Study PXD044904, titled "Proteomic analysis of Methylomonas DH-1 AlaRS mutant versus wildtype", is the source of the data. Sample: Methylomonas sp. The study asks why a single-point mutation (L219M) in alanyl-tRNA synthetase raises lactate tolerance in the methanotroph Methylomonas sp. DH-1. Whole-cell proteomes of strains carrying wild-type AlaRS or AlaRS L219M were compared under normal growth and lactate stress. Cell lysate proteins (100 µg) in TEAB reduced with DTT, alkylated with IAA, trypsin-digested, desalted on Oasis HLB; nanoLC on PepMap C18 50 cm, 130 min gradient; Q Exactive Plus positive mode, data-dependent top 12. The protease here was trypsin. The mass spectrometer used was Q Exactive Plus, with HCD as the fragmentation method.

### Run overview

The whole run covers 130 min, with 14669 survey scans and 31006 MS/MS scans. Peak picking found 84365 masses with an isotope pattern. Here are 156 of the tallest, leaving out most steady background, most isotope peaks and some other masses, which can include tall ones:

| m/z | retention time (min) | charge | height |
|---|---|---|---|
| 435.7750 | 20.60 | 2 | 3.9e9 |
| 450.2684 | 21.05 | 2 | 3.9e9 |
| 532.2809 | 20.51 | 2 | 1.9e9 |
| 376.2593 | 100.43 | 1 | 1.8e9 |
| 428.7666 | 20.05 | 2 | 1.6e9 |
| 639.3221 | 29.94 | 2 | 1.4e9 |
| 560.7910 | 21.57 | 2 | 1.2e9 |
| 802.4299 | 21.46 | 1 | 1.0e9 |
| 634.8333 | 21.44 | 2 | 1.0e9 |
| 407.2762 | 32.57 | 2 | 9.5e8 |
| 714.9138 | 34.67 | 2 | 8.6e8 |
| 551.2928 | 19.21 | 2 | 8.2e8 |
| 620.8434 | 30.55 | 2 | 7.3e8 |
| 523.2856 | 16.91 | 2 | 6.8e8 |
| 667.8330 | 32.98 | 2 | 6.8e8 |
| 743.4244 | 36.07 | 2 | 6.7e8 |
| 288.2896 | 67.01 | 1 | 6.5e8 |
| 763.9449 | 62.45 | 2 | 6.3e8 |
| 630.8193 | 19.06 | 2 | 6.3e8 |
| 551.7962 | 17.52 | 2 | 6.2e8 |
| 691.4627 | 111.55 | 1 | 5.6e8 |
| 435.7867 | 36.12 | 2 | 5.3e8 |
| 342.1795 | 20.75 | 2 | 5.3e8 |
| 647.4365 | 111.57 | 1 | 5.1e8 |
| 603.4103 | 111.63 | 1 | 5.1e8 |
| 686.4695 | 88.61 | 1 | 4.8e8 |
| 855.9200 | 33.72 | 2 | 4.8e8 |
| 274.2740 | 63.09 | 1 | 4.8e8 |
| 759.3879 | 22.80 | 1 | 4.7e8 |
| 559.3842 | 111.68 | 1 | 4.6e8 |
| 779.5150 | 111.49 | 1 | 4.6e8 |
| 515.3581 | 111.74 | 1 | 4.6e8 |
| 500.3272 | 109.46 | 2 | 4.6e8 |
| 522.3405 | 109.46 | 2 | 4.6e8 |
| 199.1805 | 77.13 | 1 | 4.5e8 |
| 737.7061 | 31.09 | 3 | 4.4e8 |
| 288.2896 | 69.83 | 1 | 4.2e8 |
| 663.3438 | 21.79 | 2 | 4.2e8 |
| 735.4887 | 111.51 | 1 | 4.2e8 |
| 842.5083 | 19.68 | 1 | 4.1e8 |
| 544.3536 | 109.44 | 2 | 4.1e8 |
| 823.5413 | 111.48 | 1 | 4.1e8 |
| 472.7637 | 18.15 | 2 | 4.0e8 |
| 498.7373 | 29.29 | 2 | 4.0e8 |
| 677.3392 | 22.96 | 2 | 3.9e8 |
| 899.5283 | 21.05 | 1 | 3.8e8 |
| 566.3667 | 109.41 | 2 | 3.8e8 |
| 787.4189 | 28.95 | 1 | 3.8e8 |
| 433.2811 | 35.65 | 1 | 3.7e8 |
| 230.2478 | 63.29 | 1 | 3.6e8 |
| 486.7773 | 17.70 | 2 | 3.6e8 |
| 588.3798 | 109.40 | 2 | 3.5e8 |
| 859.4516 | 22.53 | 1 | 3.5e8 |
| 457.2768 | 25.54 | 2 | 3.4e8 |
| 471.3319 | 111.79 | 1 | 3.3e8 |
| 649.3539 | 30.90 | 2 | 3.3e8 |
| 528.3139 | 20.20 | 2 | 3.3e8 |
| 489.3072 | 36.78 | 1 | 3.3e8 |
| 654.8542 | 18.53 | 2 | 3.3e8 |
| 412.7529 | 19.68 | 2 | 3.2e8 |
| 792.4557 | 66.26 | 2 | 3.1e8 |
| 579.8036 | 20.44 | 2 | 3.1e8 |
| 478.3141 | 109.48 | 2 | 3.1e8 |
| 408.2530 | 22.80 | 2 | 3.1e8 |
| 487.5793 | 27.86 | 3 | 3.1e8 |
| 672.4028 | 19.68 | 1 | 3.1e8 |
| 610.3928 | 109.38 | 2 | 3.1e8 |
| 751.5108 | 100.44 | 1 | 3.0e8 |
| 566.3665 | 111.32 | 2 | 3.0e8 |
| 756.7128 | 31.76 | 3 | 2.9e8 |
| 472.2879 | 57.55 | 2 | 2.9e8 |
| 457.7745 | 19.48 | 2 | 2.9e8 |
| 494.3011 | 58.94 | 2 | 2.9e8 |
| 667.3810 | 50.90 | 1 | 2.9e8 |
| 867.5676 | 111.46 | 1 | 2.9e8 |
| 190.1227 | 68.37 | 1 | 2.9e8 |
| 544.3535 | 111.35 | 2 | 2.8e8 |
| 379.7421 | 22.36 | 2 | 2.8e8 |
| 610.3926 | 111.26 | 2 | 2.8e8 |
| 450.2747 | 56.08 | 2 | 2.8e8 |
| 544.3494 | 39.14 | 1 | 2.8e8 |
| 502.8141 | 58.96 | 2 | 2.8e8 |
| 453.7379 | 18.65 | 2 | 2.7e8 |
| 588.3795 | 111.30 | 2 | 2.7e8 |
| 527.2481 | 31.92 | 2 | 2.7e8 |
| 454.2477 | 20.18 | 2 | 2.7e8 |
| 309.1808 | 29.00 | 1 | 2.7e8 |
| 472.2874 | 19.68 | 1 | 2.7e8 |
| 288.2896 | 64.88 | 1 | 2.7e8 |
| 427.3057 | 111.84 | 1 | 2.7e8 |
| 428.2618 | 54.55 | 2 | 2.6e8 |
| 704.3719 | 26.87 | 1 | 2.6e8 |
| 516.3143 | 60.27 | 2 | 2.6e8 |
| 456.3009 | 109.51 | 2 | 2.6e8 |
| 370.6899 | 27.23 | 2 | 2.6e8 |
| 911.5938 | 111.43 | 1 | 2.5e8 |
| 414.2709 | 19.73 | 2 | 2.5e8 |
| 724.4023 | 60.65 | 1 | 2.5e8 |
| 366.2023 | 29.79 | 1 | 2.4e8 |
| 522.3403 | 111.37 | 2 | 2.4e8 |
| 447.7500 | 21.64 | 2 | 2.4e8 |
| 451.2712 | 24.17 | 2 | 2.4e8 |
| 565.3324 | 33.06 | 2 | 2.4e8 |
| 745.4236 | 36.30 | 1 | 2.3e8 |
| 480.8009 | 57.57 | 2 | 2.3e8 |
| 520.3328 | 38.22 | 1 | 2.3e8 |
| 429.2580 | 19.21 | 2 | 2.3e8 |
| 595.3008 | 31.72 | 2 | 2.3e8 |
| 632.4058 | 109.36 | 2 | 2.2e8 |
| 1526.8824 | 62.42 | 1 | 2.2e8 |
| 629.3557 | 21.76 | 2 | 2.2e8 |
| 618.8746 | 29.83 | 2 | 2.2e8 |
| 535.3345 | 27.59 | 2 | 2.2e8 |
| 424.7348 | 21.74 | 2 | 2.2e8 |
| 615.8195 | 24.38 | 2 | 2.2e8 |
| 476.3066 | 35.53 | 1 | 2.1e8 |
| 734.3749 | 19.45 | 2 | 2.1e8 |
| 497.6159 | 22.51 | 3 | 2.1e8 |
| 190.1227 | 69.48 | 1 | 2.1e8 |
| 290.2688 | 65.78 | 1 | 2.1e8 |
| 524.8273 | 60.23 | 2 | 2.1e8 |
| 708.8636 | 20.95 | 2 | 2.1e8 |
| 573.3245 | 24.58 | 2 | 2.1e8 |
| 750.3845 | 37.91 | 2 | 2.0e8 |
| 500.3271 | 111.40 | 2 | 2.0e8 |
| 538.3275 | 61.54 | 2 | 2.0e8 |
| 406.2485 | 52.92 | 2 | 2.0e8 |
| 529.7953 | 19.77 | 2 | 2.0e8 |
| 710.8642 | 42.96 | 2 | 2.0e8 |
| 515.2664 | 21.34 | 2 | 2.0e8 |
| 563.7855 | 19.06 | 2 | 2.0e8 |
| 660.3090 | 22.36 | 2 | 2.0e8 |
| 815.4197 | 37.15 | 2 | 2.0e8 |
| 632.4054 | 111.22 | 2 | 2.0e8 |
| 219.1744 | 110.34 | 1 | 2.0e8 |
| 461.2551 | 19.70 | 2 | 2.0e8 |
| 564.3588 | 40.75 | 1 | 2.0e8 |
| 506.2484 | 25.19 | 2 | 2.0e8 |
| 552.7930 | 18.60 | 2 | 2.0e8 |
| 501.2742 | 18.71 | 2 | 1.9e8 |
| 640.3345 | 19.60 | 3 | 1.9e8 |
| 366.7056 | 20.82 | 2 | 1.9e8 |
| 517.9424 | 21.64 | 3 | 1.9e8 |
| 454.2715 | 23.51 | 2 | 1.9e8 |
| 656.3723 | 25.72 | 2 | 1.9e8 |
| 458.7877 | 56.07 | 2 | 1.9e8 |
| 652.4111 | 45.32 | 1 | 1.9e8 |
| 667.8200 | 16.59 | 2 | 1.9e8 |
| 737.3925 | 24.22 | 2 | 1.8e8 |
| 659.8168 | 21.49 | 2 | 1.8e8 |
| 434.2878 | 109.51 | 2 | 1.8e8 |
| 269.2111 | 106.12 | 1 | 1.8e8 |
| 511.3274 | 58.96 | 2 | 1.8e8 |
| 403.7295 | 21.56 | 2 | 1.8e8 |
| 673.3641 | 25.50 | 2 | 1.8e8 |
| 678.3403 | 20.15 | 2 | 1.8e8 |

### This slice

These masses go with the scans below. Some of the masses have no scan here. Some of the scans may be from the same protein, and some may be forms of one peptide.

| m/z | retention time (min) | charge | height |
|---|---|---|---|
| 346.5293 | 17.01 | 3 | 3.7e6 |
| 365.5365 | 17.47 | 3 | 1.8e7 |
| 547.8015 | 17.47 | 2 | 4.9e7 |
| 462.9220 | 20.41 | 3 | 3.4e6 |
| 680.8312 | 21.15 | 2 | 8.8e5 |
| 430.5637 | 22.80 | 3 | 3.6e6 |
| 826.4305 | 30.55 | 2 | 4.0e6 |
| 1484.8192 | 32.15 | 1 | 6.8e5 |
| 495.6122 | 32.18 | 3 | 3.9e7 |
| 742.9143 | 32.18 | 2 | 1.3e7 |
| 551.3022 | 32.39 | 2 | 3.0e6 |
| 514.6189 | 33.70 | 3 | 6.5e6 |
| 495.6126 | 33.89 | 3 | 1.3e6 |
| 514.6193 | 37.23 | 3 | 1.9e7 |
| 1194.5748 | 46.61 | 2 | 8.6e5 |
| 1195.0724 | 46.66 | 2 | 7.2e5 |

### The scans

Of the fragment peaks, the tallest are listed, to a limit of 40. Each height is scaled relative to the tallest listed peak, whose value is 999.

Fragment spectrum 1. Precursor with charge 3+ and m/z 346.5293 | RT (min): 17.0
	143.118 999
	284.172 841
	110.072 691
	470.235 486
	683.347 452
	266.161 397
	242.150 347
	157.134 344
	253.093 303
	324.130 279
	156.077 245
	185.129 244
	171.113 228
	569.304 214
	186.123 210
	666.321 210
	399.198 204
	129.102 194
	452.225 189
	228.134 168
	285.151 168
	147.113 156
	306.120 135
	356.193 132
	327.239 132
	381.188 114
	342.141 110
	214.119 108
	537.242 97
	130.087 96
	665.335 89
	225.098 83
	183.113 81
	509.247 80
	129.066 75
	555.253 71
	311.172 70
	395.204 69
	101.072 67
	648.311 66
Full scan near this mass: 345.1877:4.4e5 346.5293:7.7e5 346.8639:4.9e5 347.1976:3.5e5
Putative peptide: IAGINVADHK
Assignment confidence: very strong, 99%
Protein: Small ribosomal subunit protein uS13 (rpsM, A0AA91DAA1, Methylomonas koyamae)
Peak labels: 101.072 [AG-CO internal] | 110.072 [immonium H] | 129.066 [AG internal] | 129.102 [y1-H2O] | 130.087 [y1-NH3] | 143.118 [GI-CO internal] | 147.113 [y1] | 157.134 [a2] | 171.113 [GI internal] | 185.129 [b2] | 186.123 [NV-CO internal] | 214.119 [NV internal] | 225.098 [DH-CO internal] | 228.134 [IN internal] | 242.150 [b3] | 253.093 [DH internal] | 266.161 [y2-H2O] | 284.172 [y2] | 324.130 [ADH internal] | 356.193 [AGIN internal] | 381.188 [y3-H2O] | 399.198 [y3] | 452.225 [y4-H2O] | 470.235 [y4] | 569.304 [y5] | 665.335 [y6-H2O] | 666.321 [y6-NH3] | 683.347 [y6]

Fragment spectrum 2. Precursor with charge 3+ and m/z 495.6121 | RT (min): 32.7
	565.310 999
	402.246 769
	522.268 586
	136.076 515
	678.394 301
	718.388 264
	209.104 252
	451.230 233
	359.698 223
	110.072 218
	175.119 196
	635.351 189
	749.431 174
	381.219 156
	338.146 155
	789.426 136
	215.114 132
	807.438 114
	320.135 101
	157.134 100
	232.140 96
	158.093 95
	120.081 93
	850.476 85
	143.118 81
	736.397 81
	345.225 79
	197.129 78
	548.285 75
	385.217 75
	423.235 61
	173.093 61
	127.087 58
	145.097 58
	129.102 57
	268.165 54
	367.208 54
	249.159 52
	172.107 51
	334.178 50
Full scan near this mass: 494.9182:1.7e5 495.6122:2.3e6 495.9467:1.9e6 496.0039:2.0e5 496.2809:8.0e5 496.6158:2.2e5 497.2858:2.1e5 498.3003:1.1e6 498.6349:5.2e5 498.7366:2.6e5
Putative peptide: HAEIALTAIYGIGR
Assignment confidence: very strong, 99%
Protein: Small ribosomal subunit protein uS13 (rpsM, A0AA91DAA1, Methylomonas koyamae)
Peak labels: 110.072 [immonium H] | 136.076 [immonium Y] | 145.097 [TA-CO internal] | 158.093 [y1-NH3] | 173.093 [TA internal] | 175.119 [y1] | 209.104 [b2] | 215.114 [y2-NH3] | 232.140 [y2] | 320.135 [b3-H2O] | 334.178 [IYG internal] | 338.146 [b3] | 345.225 [y3] | 359.698 [b7-H2O++] | 385.217 [y4-NH3] | 402.246 [y4] | 423.235 [a4] | 451.230 [b4] | 522.268 [b5] | 548.285 [y5-NH3] | 565.310 [y5] | 635.351 [b6] | 678.394 [y6] | 718.388 [b7-H2O] | 736.397 [b7] | 749.431 [y7] | 789.426 [b8-H2O] | 807.438 [b8] | 850.476 [y8]

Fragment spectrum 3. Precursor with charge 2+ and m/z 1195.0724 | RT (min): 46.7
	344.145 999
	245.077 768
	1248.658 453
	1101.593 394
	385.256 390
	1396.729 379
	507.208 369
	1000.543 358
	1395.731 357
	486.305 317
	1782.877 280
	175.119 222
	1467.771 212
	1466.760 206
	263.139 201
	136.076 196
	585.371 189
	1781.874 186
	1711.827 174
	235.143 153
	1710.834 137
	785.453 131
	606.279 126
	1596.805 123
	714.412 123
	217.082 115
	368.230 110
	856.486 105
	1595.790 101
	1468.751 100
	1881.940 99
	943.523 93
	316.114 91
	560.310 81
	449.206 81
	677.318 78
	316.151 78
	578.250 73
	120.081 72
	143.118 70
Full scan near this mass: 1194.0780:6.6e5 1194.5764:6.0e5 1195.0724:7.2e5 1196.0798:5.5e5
Putative peptide: DEVYVADEAFFTGSAAEVTPIR isolated at M+2
Assignment confidence: very strong, 99%
Protein: Branched-chain-amino-acid aminotransferase (ilvE, A0ABY2CMG4, Methylomonas methanica)
Peak labels: 120.081 [immonium F] | 136.076 [immonium Y] | 175.119 [y1] | 217.082 [a2] | 235.143 [VY-CO internal] | 245.077 [b2] | 263.139 [VY internal] | 316.114 [ADE internal] | 316.151 [a3] | 344.145 [b3] | 368.230 [y3-NH3] | 385.256 [y3] | 449.206 [YVAD internal] | 486.305 [y4] | 507.208 [b4] | 585.371 [y5] | 606.279 [b5] | 677.318 [b6] | 714.412 [y6] | 785.453 [y7] | 856.486 [y8] | 943.523 [y9] | 1000.543 [y10] | 1101.593 [y11] | 1248.658 [y12] | 1395.731 [y13] | 1396.729 [y13 M+1] | 1466.760 [y14] | 1467.771 [y14 M+1] | 1595.790 [y15] | 1596.805 [y15 M+1] | 1710.834 [y16] | 1711.827 [y16 M+1] | 1781.874 [y17] | 1782.877 [y17 M+1]

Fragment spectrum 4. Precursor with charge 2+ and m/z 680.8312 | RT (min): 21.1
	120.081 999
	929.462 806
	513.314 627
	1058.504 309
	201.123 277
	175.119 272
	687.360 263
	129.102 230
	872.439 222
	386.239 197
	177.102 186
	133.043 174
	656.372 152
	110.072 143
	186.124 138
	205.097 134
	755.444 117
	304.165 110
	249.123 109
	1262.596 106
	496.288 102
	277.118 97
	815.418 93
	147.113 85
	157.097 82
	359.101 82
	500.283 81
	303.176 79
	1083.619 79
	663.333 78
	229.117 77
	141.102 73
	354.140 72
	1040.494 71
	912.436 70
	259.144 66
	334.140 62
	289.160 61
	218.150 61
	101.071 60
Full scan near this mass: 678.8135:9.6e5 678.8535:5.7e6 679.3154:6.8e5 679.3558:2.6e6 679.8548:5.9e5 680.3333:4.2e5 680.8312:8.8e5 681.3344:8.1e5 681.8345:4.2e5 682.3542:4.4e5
Putative peptide: DIC[Carbamidomethyl]SEVGVNPAAK isolated at M+1
Assignment confidence: strong, 90%
Protein: Small ribosomal subunit protein uS13 (rpsM, A0AA91DAA1, Methylomonas koyamae)
Peak labels: 129.102 [y1-H2O] | 133.043 [immonium C(cam)] | 147.113 [y1] | 201.123 [a2] | 218.150 [y2] | 229.117 [b2] | 386.239 [y4] | 500.283 [y5] | 656.372 [y7] | 755.444 [y8]

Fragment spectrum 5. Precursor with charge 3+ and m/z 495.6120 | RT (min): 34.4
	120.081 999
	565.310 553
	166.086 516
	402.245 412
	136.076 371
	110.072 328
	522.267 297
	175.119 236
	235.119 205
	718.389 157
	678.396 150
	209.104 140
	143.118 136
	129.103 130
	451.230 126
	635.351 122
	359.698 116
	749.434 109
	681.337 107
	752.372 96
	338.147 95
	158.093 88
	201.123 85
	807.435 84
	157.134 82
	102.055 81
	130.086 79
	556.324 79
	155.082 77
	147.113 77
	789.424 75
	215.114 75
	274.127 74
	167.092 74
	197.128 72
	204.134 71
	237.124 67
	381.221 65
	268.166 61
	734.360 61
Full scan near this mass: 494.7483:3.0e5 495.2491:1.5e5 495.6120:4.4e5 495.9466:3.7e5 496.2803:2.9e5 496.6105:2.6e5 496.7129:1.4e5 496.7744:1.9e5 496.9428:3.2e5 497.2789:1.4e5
The same precursor as scan 2, but 2 min later. Shared peaks include scan 2's b5, b6, b8, y1, y4, y5, y6 and y7.
Putative peptide: HAEIALTAIYGIGR
Assignment confidence: very strong, 99%
Protein: Small ribosomal subunit protein uS13 (rpsM, A0AA91DAA1, Methylomonas koyamae)
Peak labels: 102.055 [immonium E] | 110.072 [immonium H] | 136.076 [immonium Y] | 158.093 [y1-NH3] | 175.119 [y1] | 209.104 [b2] | 215.114 [y2-NH3] | 338.147 [b3] | 359.698 [b7-H2O++] | 402.245 [y4] | 451.230 [b4] | 522.267 [b5] | 565.310 [y5] | 635.351 [b6] | 678.396 [y6] | 718.389 [b7-H2O] | 749.434 [y7] | 789.424 [b8-H2O] | 807.435 [b8]

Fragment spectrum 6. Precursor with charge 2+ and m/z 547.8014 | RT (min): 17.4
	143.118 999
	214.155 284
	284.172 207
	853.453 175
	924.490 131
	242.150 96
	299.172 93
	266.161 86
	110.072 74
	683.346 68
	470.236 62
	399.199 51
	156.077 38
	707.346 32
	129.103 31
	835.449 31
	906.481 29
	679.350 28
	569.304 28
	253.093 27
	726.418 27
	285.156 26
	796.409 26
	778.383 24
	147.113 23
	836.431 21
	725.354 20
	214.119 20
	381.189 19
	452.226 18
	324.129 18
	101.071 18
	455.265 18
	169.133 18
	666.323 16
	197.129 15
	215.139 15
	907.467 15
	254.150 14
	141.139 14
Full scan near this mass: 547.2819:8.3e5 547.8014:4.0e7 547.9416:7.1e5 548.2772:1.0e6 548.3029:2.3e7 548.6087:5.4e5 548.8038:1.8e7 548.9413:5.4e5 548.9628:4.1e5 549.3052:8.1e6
Compared with scan 1, the neutral mass is about 57.02 Da heavier. Recurring here: scan 1's y1, y2, y3, y4, y5 and y6. Moved by the same mass: that scan's b2 to 242.150, b3 to 299.172.
Putative peptide: [Carbamidomethyl]-IAGINVADHK
Assignment confidence: strong, 85%
Protein: Small ribosomal subunit protein uS13 (rpsM, A0AA91DAA1, Methylomonas koyamae)
Peak labels: 110.072 [immonium H] | 129.103 [y1-H2O] | 143.118 [a1] | 147.113 [y1] | 214.119 [NV internal] | 214.155 [a2] | 242.150 [b2] | 253.093 [DH internal] | 266.161 [y2-H2O] | 284.172 [y2] | 285.156 [y5++] | 299.172 [b3] | 324.129 [ADH internal] | 381.189 [y3-H2O] | 399.199 [y3] | 452.226 [y4-H2O] | 470.236 [y4] | 569.304 [y5] | 666.323 [y6-NH3] | 683.346 [y6] | 835.449 [y8-H2O] | 836.431 [y8-NH3] | 853.453 [y8] | 906.481 [y9-H2O] | 907.467 [y9-NH3] | 924.490 [y9]

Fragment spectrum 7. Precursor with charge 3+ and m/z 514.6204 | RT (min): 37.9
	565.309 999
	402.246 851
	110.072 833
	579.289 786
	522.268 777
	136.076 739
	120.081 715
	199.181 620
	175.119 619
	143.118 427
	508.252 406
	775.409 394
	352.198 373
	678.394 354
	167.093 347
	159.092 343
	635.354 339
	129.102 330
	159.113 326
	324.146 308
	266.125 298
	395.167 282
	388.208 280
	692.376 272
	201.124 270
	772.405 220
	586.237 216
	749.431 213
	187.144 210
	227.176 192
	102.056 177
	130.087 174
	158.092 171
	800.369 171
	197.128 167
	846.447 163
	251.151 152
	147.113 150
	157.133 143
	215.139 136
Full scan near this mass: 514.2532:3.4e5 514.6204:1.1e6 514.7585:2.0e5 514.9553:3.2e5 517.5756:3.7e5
Putative peptide: [Carbamidomethyl]-HAEIALTAIYGIGR
Assignment confidence: weak, 40%
Also possible: H[Carbamidomethyl]AEIALTAIYGIGR (very weak, 30%)
Positional isomers that this scan does not fully resolve.
Protein: Small ribosomal subunit protein uS13 (rpsM, A0AA91DAA1, Methylomonas koyamae), if the peptide is right
Peak labels for the first candidate: 102.056 [immonium E] | 110.072 [immonium H] | 136.076 [immonium Y] | 158.092 [y1-NH3] | 167.093 [a1] | 175.119 [y1] | 187.144 [LT-CO internal] | 197.128 [LT-H2O internal] | 215.139 [LT internal] | 266.125 [b2] | 388.208 [b7-H2O++] | 395.167 [b3] | 402.246 [y4] | 508.252 [b4] | 565.309 [y5] | 579.289 [b5] | 678.394 [y6] | 692.376 [b6] | 749.431 [y7] | 775.409 [b7-H2O] | 846.447 [b8-H2O]

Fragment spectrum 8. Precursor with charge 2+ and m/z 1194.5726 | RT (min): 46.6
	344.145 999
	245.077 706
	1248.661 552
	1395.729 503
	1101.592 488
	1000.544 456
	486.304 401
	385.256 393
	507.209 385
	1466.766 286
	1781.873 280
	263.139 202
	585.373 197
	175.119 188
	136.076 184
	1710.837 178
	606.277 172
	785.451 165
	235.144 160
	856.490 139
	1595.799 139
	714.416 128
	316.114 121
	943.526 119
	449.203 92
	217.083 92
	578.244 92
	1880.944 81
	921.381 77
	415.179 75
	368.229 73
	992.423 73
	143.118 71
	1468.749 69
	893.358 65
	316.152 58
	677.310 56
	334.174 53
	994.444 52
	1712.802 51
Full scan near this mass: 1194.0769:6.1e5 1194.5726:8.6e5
Putative peptide: DEVYVADEAFFTGSAAEVTPIR isolated at M+1
Assignment confidence: very strong, 99%
Protein: Branched-chain-amino-acid aminotransferase (ilvE, A0ABY2CMG4, Methylomonas methanica)
Peak labels: 136.076 [immonium Y] | 175.119 [y1] | 217.083 [a2] | 235.144 [VY-CO internal] | 245.077 [b2] | 263.139 [VY internal] | 316.114 [ADE internal] | 316.152 [a3] | 334.174 [YVA internal] | 344.145 [b3] | 368.229 [y3-NH3] | 385.256 [y3] | 449.203 [YVAD internal] | 486.304 [y4] | 507.209 [b4] | 585.373 [y5] | 606.277 [b5] | 677.310 [b6] | 714.416 [y6] | 785.451 [y7] | 856.490 [y8] | 921.381 [b8] | 943.526 [y9] | 992.423 [b9] | 1000.544 [y10] | 1101.592 [y11] | 1248.661 [y12] | 1395.729 [y13] | 1466.766 [y14] | 1595.799 [y15] | 1710.837 [y16] | 1781.873 [y17] | 1880.944 [y18]

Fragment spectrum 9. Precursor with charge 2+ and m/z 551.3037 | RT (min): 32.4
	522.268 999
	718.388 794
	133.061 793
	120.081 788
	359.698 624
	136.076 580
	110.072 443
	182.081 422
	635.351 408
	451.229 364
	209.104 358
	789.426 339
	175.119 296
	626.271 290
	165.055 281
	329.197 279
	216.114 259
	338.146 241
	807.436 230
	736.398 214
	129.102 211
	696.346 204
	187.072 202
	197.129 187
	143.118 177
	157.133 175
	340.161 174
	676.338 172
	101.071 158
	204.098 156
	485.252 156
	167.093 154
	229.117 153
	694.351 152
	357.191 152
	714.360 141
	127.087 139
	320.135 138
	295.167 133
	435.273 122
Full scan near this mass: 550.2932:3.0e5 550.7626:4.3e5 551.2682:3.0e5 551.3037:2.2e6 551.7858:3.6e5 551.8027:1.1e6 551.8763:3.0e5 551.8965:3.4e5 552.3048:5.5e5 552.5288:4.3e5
Relative to scan 5, this peptide measures about 383.22 Da lighter. Recurring here: that scan's b2, b3, b4, b5, b6 and b8. Shifted by that mass: scan 5's y6 to 295.167 (y2 here).
Putative peptide: HAEIALTAIY
Assignment confidence: strong, 90%
Protein: Small ribosomal subunit protein uS13 (rpsM, A0AA91DAA1, Methylomonas koyamae)
Peak labels: 110.072 [immonium H] | 136.076 [immonium Y] | 182.081 [y1] | 209.104 [b2] | 295.167 [y2] | 320.135 [b3-H2O] | 338.146 [b3] | 359.698 [b7-H2O++] | 451.229 [b4] | 522.268 [b5] | 635.351 [b6] | 718.388 [b7-H2O] | 736.398 [b7] | 789.426 [b8-H2O] | 807.436 [b8]

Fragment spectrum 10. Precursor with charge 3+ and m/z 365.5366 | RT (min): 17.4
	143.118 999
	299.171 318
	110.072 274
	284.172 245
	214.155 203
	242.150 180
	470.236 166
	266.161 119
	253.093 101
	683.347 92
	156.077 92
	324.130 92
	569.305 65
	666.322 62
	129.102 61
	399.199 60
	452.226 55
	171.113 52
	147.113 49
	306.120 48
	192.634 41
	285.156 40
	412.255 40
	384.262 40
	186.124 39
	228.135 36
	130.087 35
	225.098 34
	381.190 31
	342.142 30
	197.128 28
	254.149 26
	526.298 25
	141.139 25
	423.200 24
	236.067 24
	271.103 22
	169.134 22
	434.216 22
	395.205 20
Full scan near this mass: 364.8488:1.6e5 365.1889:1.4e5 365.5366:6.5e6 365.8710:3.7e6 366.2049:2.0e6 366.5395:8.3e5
The same neutral mass as scan 6, in a different charge state and at about the same time. The peaks in common include scan 6's b3, y1, y2, y3, y4, y5, y5++ and y6.
Putative peptide: [Carbamidomethyl]-IAGINVADHK
Assignment confidence: strong, 90%
Protein: Small ribosomal subunit protein uS13 (rpsM, A0AA91DAA1, Methylomonas koyamae)
Peak labels: 110.072 [immonium H] | 129.102 [y1-H2O] | 130.087 [y1-NH3] | 143.118 [a1] | 147.113 [y1] | 171.113 [b1] | 214.155 [a2] | 225.098 [DH-CO internal] | 228.135 [IN internal] | 242.150 [b2] | 253.093 [DH internal] | 266.161 [y2-H2O] | 284.172 [y2] | 285.156 [y5++] | 299.171 [b3] | 324.130 [ADH internal] | 381.190 [y3-H2O] | 384.262 [a4] | 399.199 [y3] | 412.255 [b4] | 423.200 [VADH internal] | 452.226 [y4-H2O] | 470.236 [y4] | 526.298 [b5] | 569.305 [y5] | 666.322 [y6-NH3] | 683.347 [y6]

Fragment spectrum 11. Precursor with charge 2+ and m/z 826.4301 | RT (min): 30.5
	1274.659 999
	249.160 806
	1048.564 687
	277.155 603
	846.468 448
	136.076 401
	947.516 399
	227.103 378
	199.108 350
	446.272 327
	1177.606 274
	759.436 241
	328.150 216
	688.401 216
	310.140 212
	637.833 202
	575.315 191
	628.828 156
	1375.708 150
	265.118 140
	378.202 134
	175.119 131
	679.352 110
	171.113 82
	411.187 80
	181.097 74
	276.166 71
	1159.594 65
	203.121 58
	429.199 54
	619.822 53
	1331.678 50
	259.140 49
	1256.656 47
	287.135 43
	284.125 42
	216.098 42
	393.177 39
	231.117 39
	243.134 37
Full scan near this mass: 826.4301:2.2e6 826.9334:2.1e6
Putative peptide: IYTPETTSALEGITR
Assignment confidence: weak, 50%
Also possible: LYTPETTSALEGITR (weak, 50%)
Mass alone cannot separate the I and L versions.
Protein: Branched-chain-amino-acid aminotransferase (ilvE, A0ABY2CMG4, Methylomonas methanica)
Peak labels for the first candidate: 136.076 [immonium Y] | 171.113 [GI internal] | 175.119 [y1] | 181.097 [TP-H2O internal] | 199.108 [TP internal] | 227.103 [PE internal] | 243.134 [LE internal] | 249.160 [a2] | 265.118 [YT internal] | 276.166 [y2] | 277.155 [b2] | 310.140 [TPE-H2O internal] | 328.150 [TPE internal] | 378.202 [b3] | 429.199 [TPET internal] | 446.272 [y4] | 575.315 [y5] | 628.828 [y12-H2O++] | 637.833 [y12++] | 679.352 [y13-H2O++] | 688.401 [y6] | 759.436 [y7] | 846.468 [y8] | 947.516 [y9] | 1048.564 [y10] | 1159.594 [y11-H2O] | 1177.606 [y11] | 1256.656 [y12-H2O] | 1274.659 [y12] | 1375.708 [y13]

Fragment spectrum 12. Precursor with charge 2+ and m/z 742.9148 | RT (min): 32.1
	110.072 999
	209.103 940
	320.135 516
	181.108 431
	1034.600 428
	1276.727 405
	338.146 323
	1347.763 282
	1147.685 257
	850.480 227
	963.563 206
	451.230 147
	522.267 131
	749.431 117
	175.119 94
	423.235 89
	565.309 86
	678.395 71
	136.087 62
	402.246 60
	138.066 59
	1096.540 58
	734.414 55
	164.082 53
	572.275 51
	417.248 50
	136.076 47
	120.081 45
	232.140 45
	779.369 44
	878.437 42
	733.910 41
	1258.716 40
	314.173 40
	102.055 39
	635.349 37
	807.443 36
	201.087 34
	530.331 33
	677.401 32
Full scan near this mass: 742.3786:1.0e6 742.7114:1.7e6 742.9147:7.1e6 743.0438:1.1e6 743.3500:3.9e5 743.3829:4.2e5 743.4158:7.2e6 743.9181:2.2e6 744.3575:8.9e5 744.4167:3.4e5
The same neutral mass as scan 2, in a different charge state. The peaks in common include scan 2's b8, y1, y2, y4, y5, y6, y7 and y8.
Putative peptide: HAEIALTAIYGIGR
Assignment confidence: very strong, 99%
Protein: Small ribosomal subunit protein uS13 (rpsM, A0AA91DAA1, Methylomonas koyamae)
Peak labels: 102.055 [immonium E] | 110.072 [immonium H] | 136.076 [immonium Y] | 175.119 [y1] | 181.108 [a2] | 201.087 [AE internal] | 209.103 [b2] | 232.140 [y2] | 314.173 [AEI internal] | 320.135 [b3-H2O] | 338.146 [b3] | 402.246 [y4] | 423.235 [a4] | 451.230 [b4] | 522.267 [b5] | 565.309 [y5] | 635.349 [b6] | 678.395 [y6] | 733.910 [prec-H2O++] | 734.414 [prec-H2O++ M+1] | 749.431 [y7] | 807.443 [b8] | 850.480 [y8] | 963.563 [y9] | 1034.600 [y10] | 1147.685 [y11] | 1258.716 [y12-H2O] | 1276.727 [y12] | 1347.763 [y13]

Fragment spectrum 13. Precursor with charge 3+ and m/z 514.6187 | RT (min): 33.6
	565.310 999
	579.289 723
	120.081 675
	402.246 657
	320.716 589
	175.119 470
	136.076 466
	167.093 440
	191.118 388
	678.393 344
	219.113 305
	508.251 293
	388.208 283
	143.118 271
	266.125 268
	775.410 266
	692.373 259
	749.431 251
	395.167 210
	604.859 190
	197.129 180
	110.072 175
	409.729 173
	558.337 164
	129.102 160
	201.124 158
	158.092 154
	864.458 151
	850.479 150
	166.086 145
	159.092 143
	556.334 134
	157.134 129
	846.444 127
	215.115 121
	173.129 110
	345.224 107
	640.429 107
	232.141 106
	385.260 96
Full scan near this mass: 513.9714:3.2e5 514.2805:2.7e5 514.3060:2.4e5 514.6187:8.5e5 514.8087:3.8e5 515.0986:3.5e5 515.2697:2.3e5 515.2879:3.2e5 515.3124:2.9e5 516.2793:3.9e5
Putative peptide: [Carbamidomethyl]-HAEIALTAIYGIGR
Assignment confidence: weak, 40%
Also possible: H[Carbamidomethyl]AEIALTAIYGIGR (very weak, 30%)
Positional isomers that this scan does not fully resolve.
Protein: Small ribosomal subunit protein uS13 (rpsM, A0AA91DAA1, Methylomonas koyamae), if the peptide is right
Peak labels for the first candidate: 110.072 [immonium H] | 136.076 [immonium Y] | 158.092 [y1-NH3] | 167.093 [a1] | 175.119 [y1] | 215.115 [y2-NH3] | 232.141 [y2] | 266.125 [b2] | 345.224 [y3] | 388.208 [b7-H2O++] | 395.167 [b3] | 402.246 [y4] | 508.251 [b4] | 565.310 [y5] | 579.289 [b5] | 678.393 [y6] | 692.373 [b6] | 749.431 [y7] | 775.410 [b7-H2O] | 846.444 [b8-H2O] | 850.479 [y8] | 864.458 [b8]

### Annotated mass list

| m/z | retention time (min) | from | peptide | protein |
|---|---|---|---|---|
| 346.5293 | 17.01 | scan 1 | IAGINVADHK | rpsM |
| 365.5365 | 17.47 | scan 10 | [Carbamidomethyl]-IAGINVADHK | rpsM |
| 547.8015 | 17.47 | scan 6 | [Carbamidomethyl]-IAGINVADHK | rpsM |
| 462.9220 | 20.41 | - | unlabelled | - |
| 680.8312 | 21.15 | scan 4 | DIC[Carbamidomethyl]SEVGVNPAAK isolated at M+1 | rpsM |
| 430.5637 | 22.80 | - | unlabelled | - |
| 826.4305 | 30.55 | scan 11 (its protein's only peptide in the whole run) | IYTPETTSALEGITR (I or L uncertain) | ilvE (rests on one peptide) |
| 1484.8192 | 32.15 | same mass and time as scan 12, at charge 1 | HAEIALTAIYGIGR | rpsM |
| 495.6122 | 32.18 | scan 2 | HAEIALTAIYGIGR | rpsM |
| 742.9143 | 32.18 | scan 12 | HAEIALTAIYGIGR | rpsM |
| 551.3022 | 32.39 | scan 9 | HAEIALTAIY | rpsM |
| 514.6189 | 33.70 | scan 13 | [Carbamidomethyl]-HAEIALTAIYGIGR (only a guess) | rpsM, if the peptide is right |
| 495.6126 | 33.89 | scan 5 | HAEIALTAIYGIGR | rpsM |
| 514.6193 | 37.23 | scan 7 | [Carbamidomethyl]-HAEIALTAIYGIGR (only a guess) | rpsM, if the peptide is right |
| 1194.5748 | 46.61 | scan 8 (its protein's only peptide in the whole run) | DEVYVADEAFFTGSAAEVTPIR isolated at M+1 | ilvE (rests on one peptide) |
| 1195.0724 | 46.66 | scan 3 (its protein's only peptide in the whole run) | DEVYVADEAFFTGSAAEVTPIR isolated at M+2 | ilvE (rests on one peptide) |

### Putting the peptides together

- Scans 1, 2, 4, 5, 6, 9, 10 and 12: 4 peptides of Small ribosomal subunit protein uS13 (rpsM, A0AA91DAA1, Methylomonas koyamae). These scans cover residues 4-27 and 32-44 of its 118 residues. Scans 7 and 13 may belong here too.
- Scans 3, 8 and 11: 2 peptides of Branched-chain-amino-acid aminotransferase (ilvE, A0ABY2CMG4, Methylomonas methanica). These scans cover residues 209-223 and 245-266 of its 308 residues.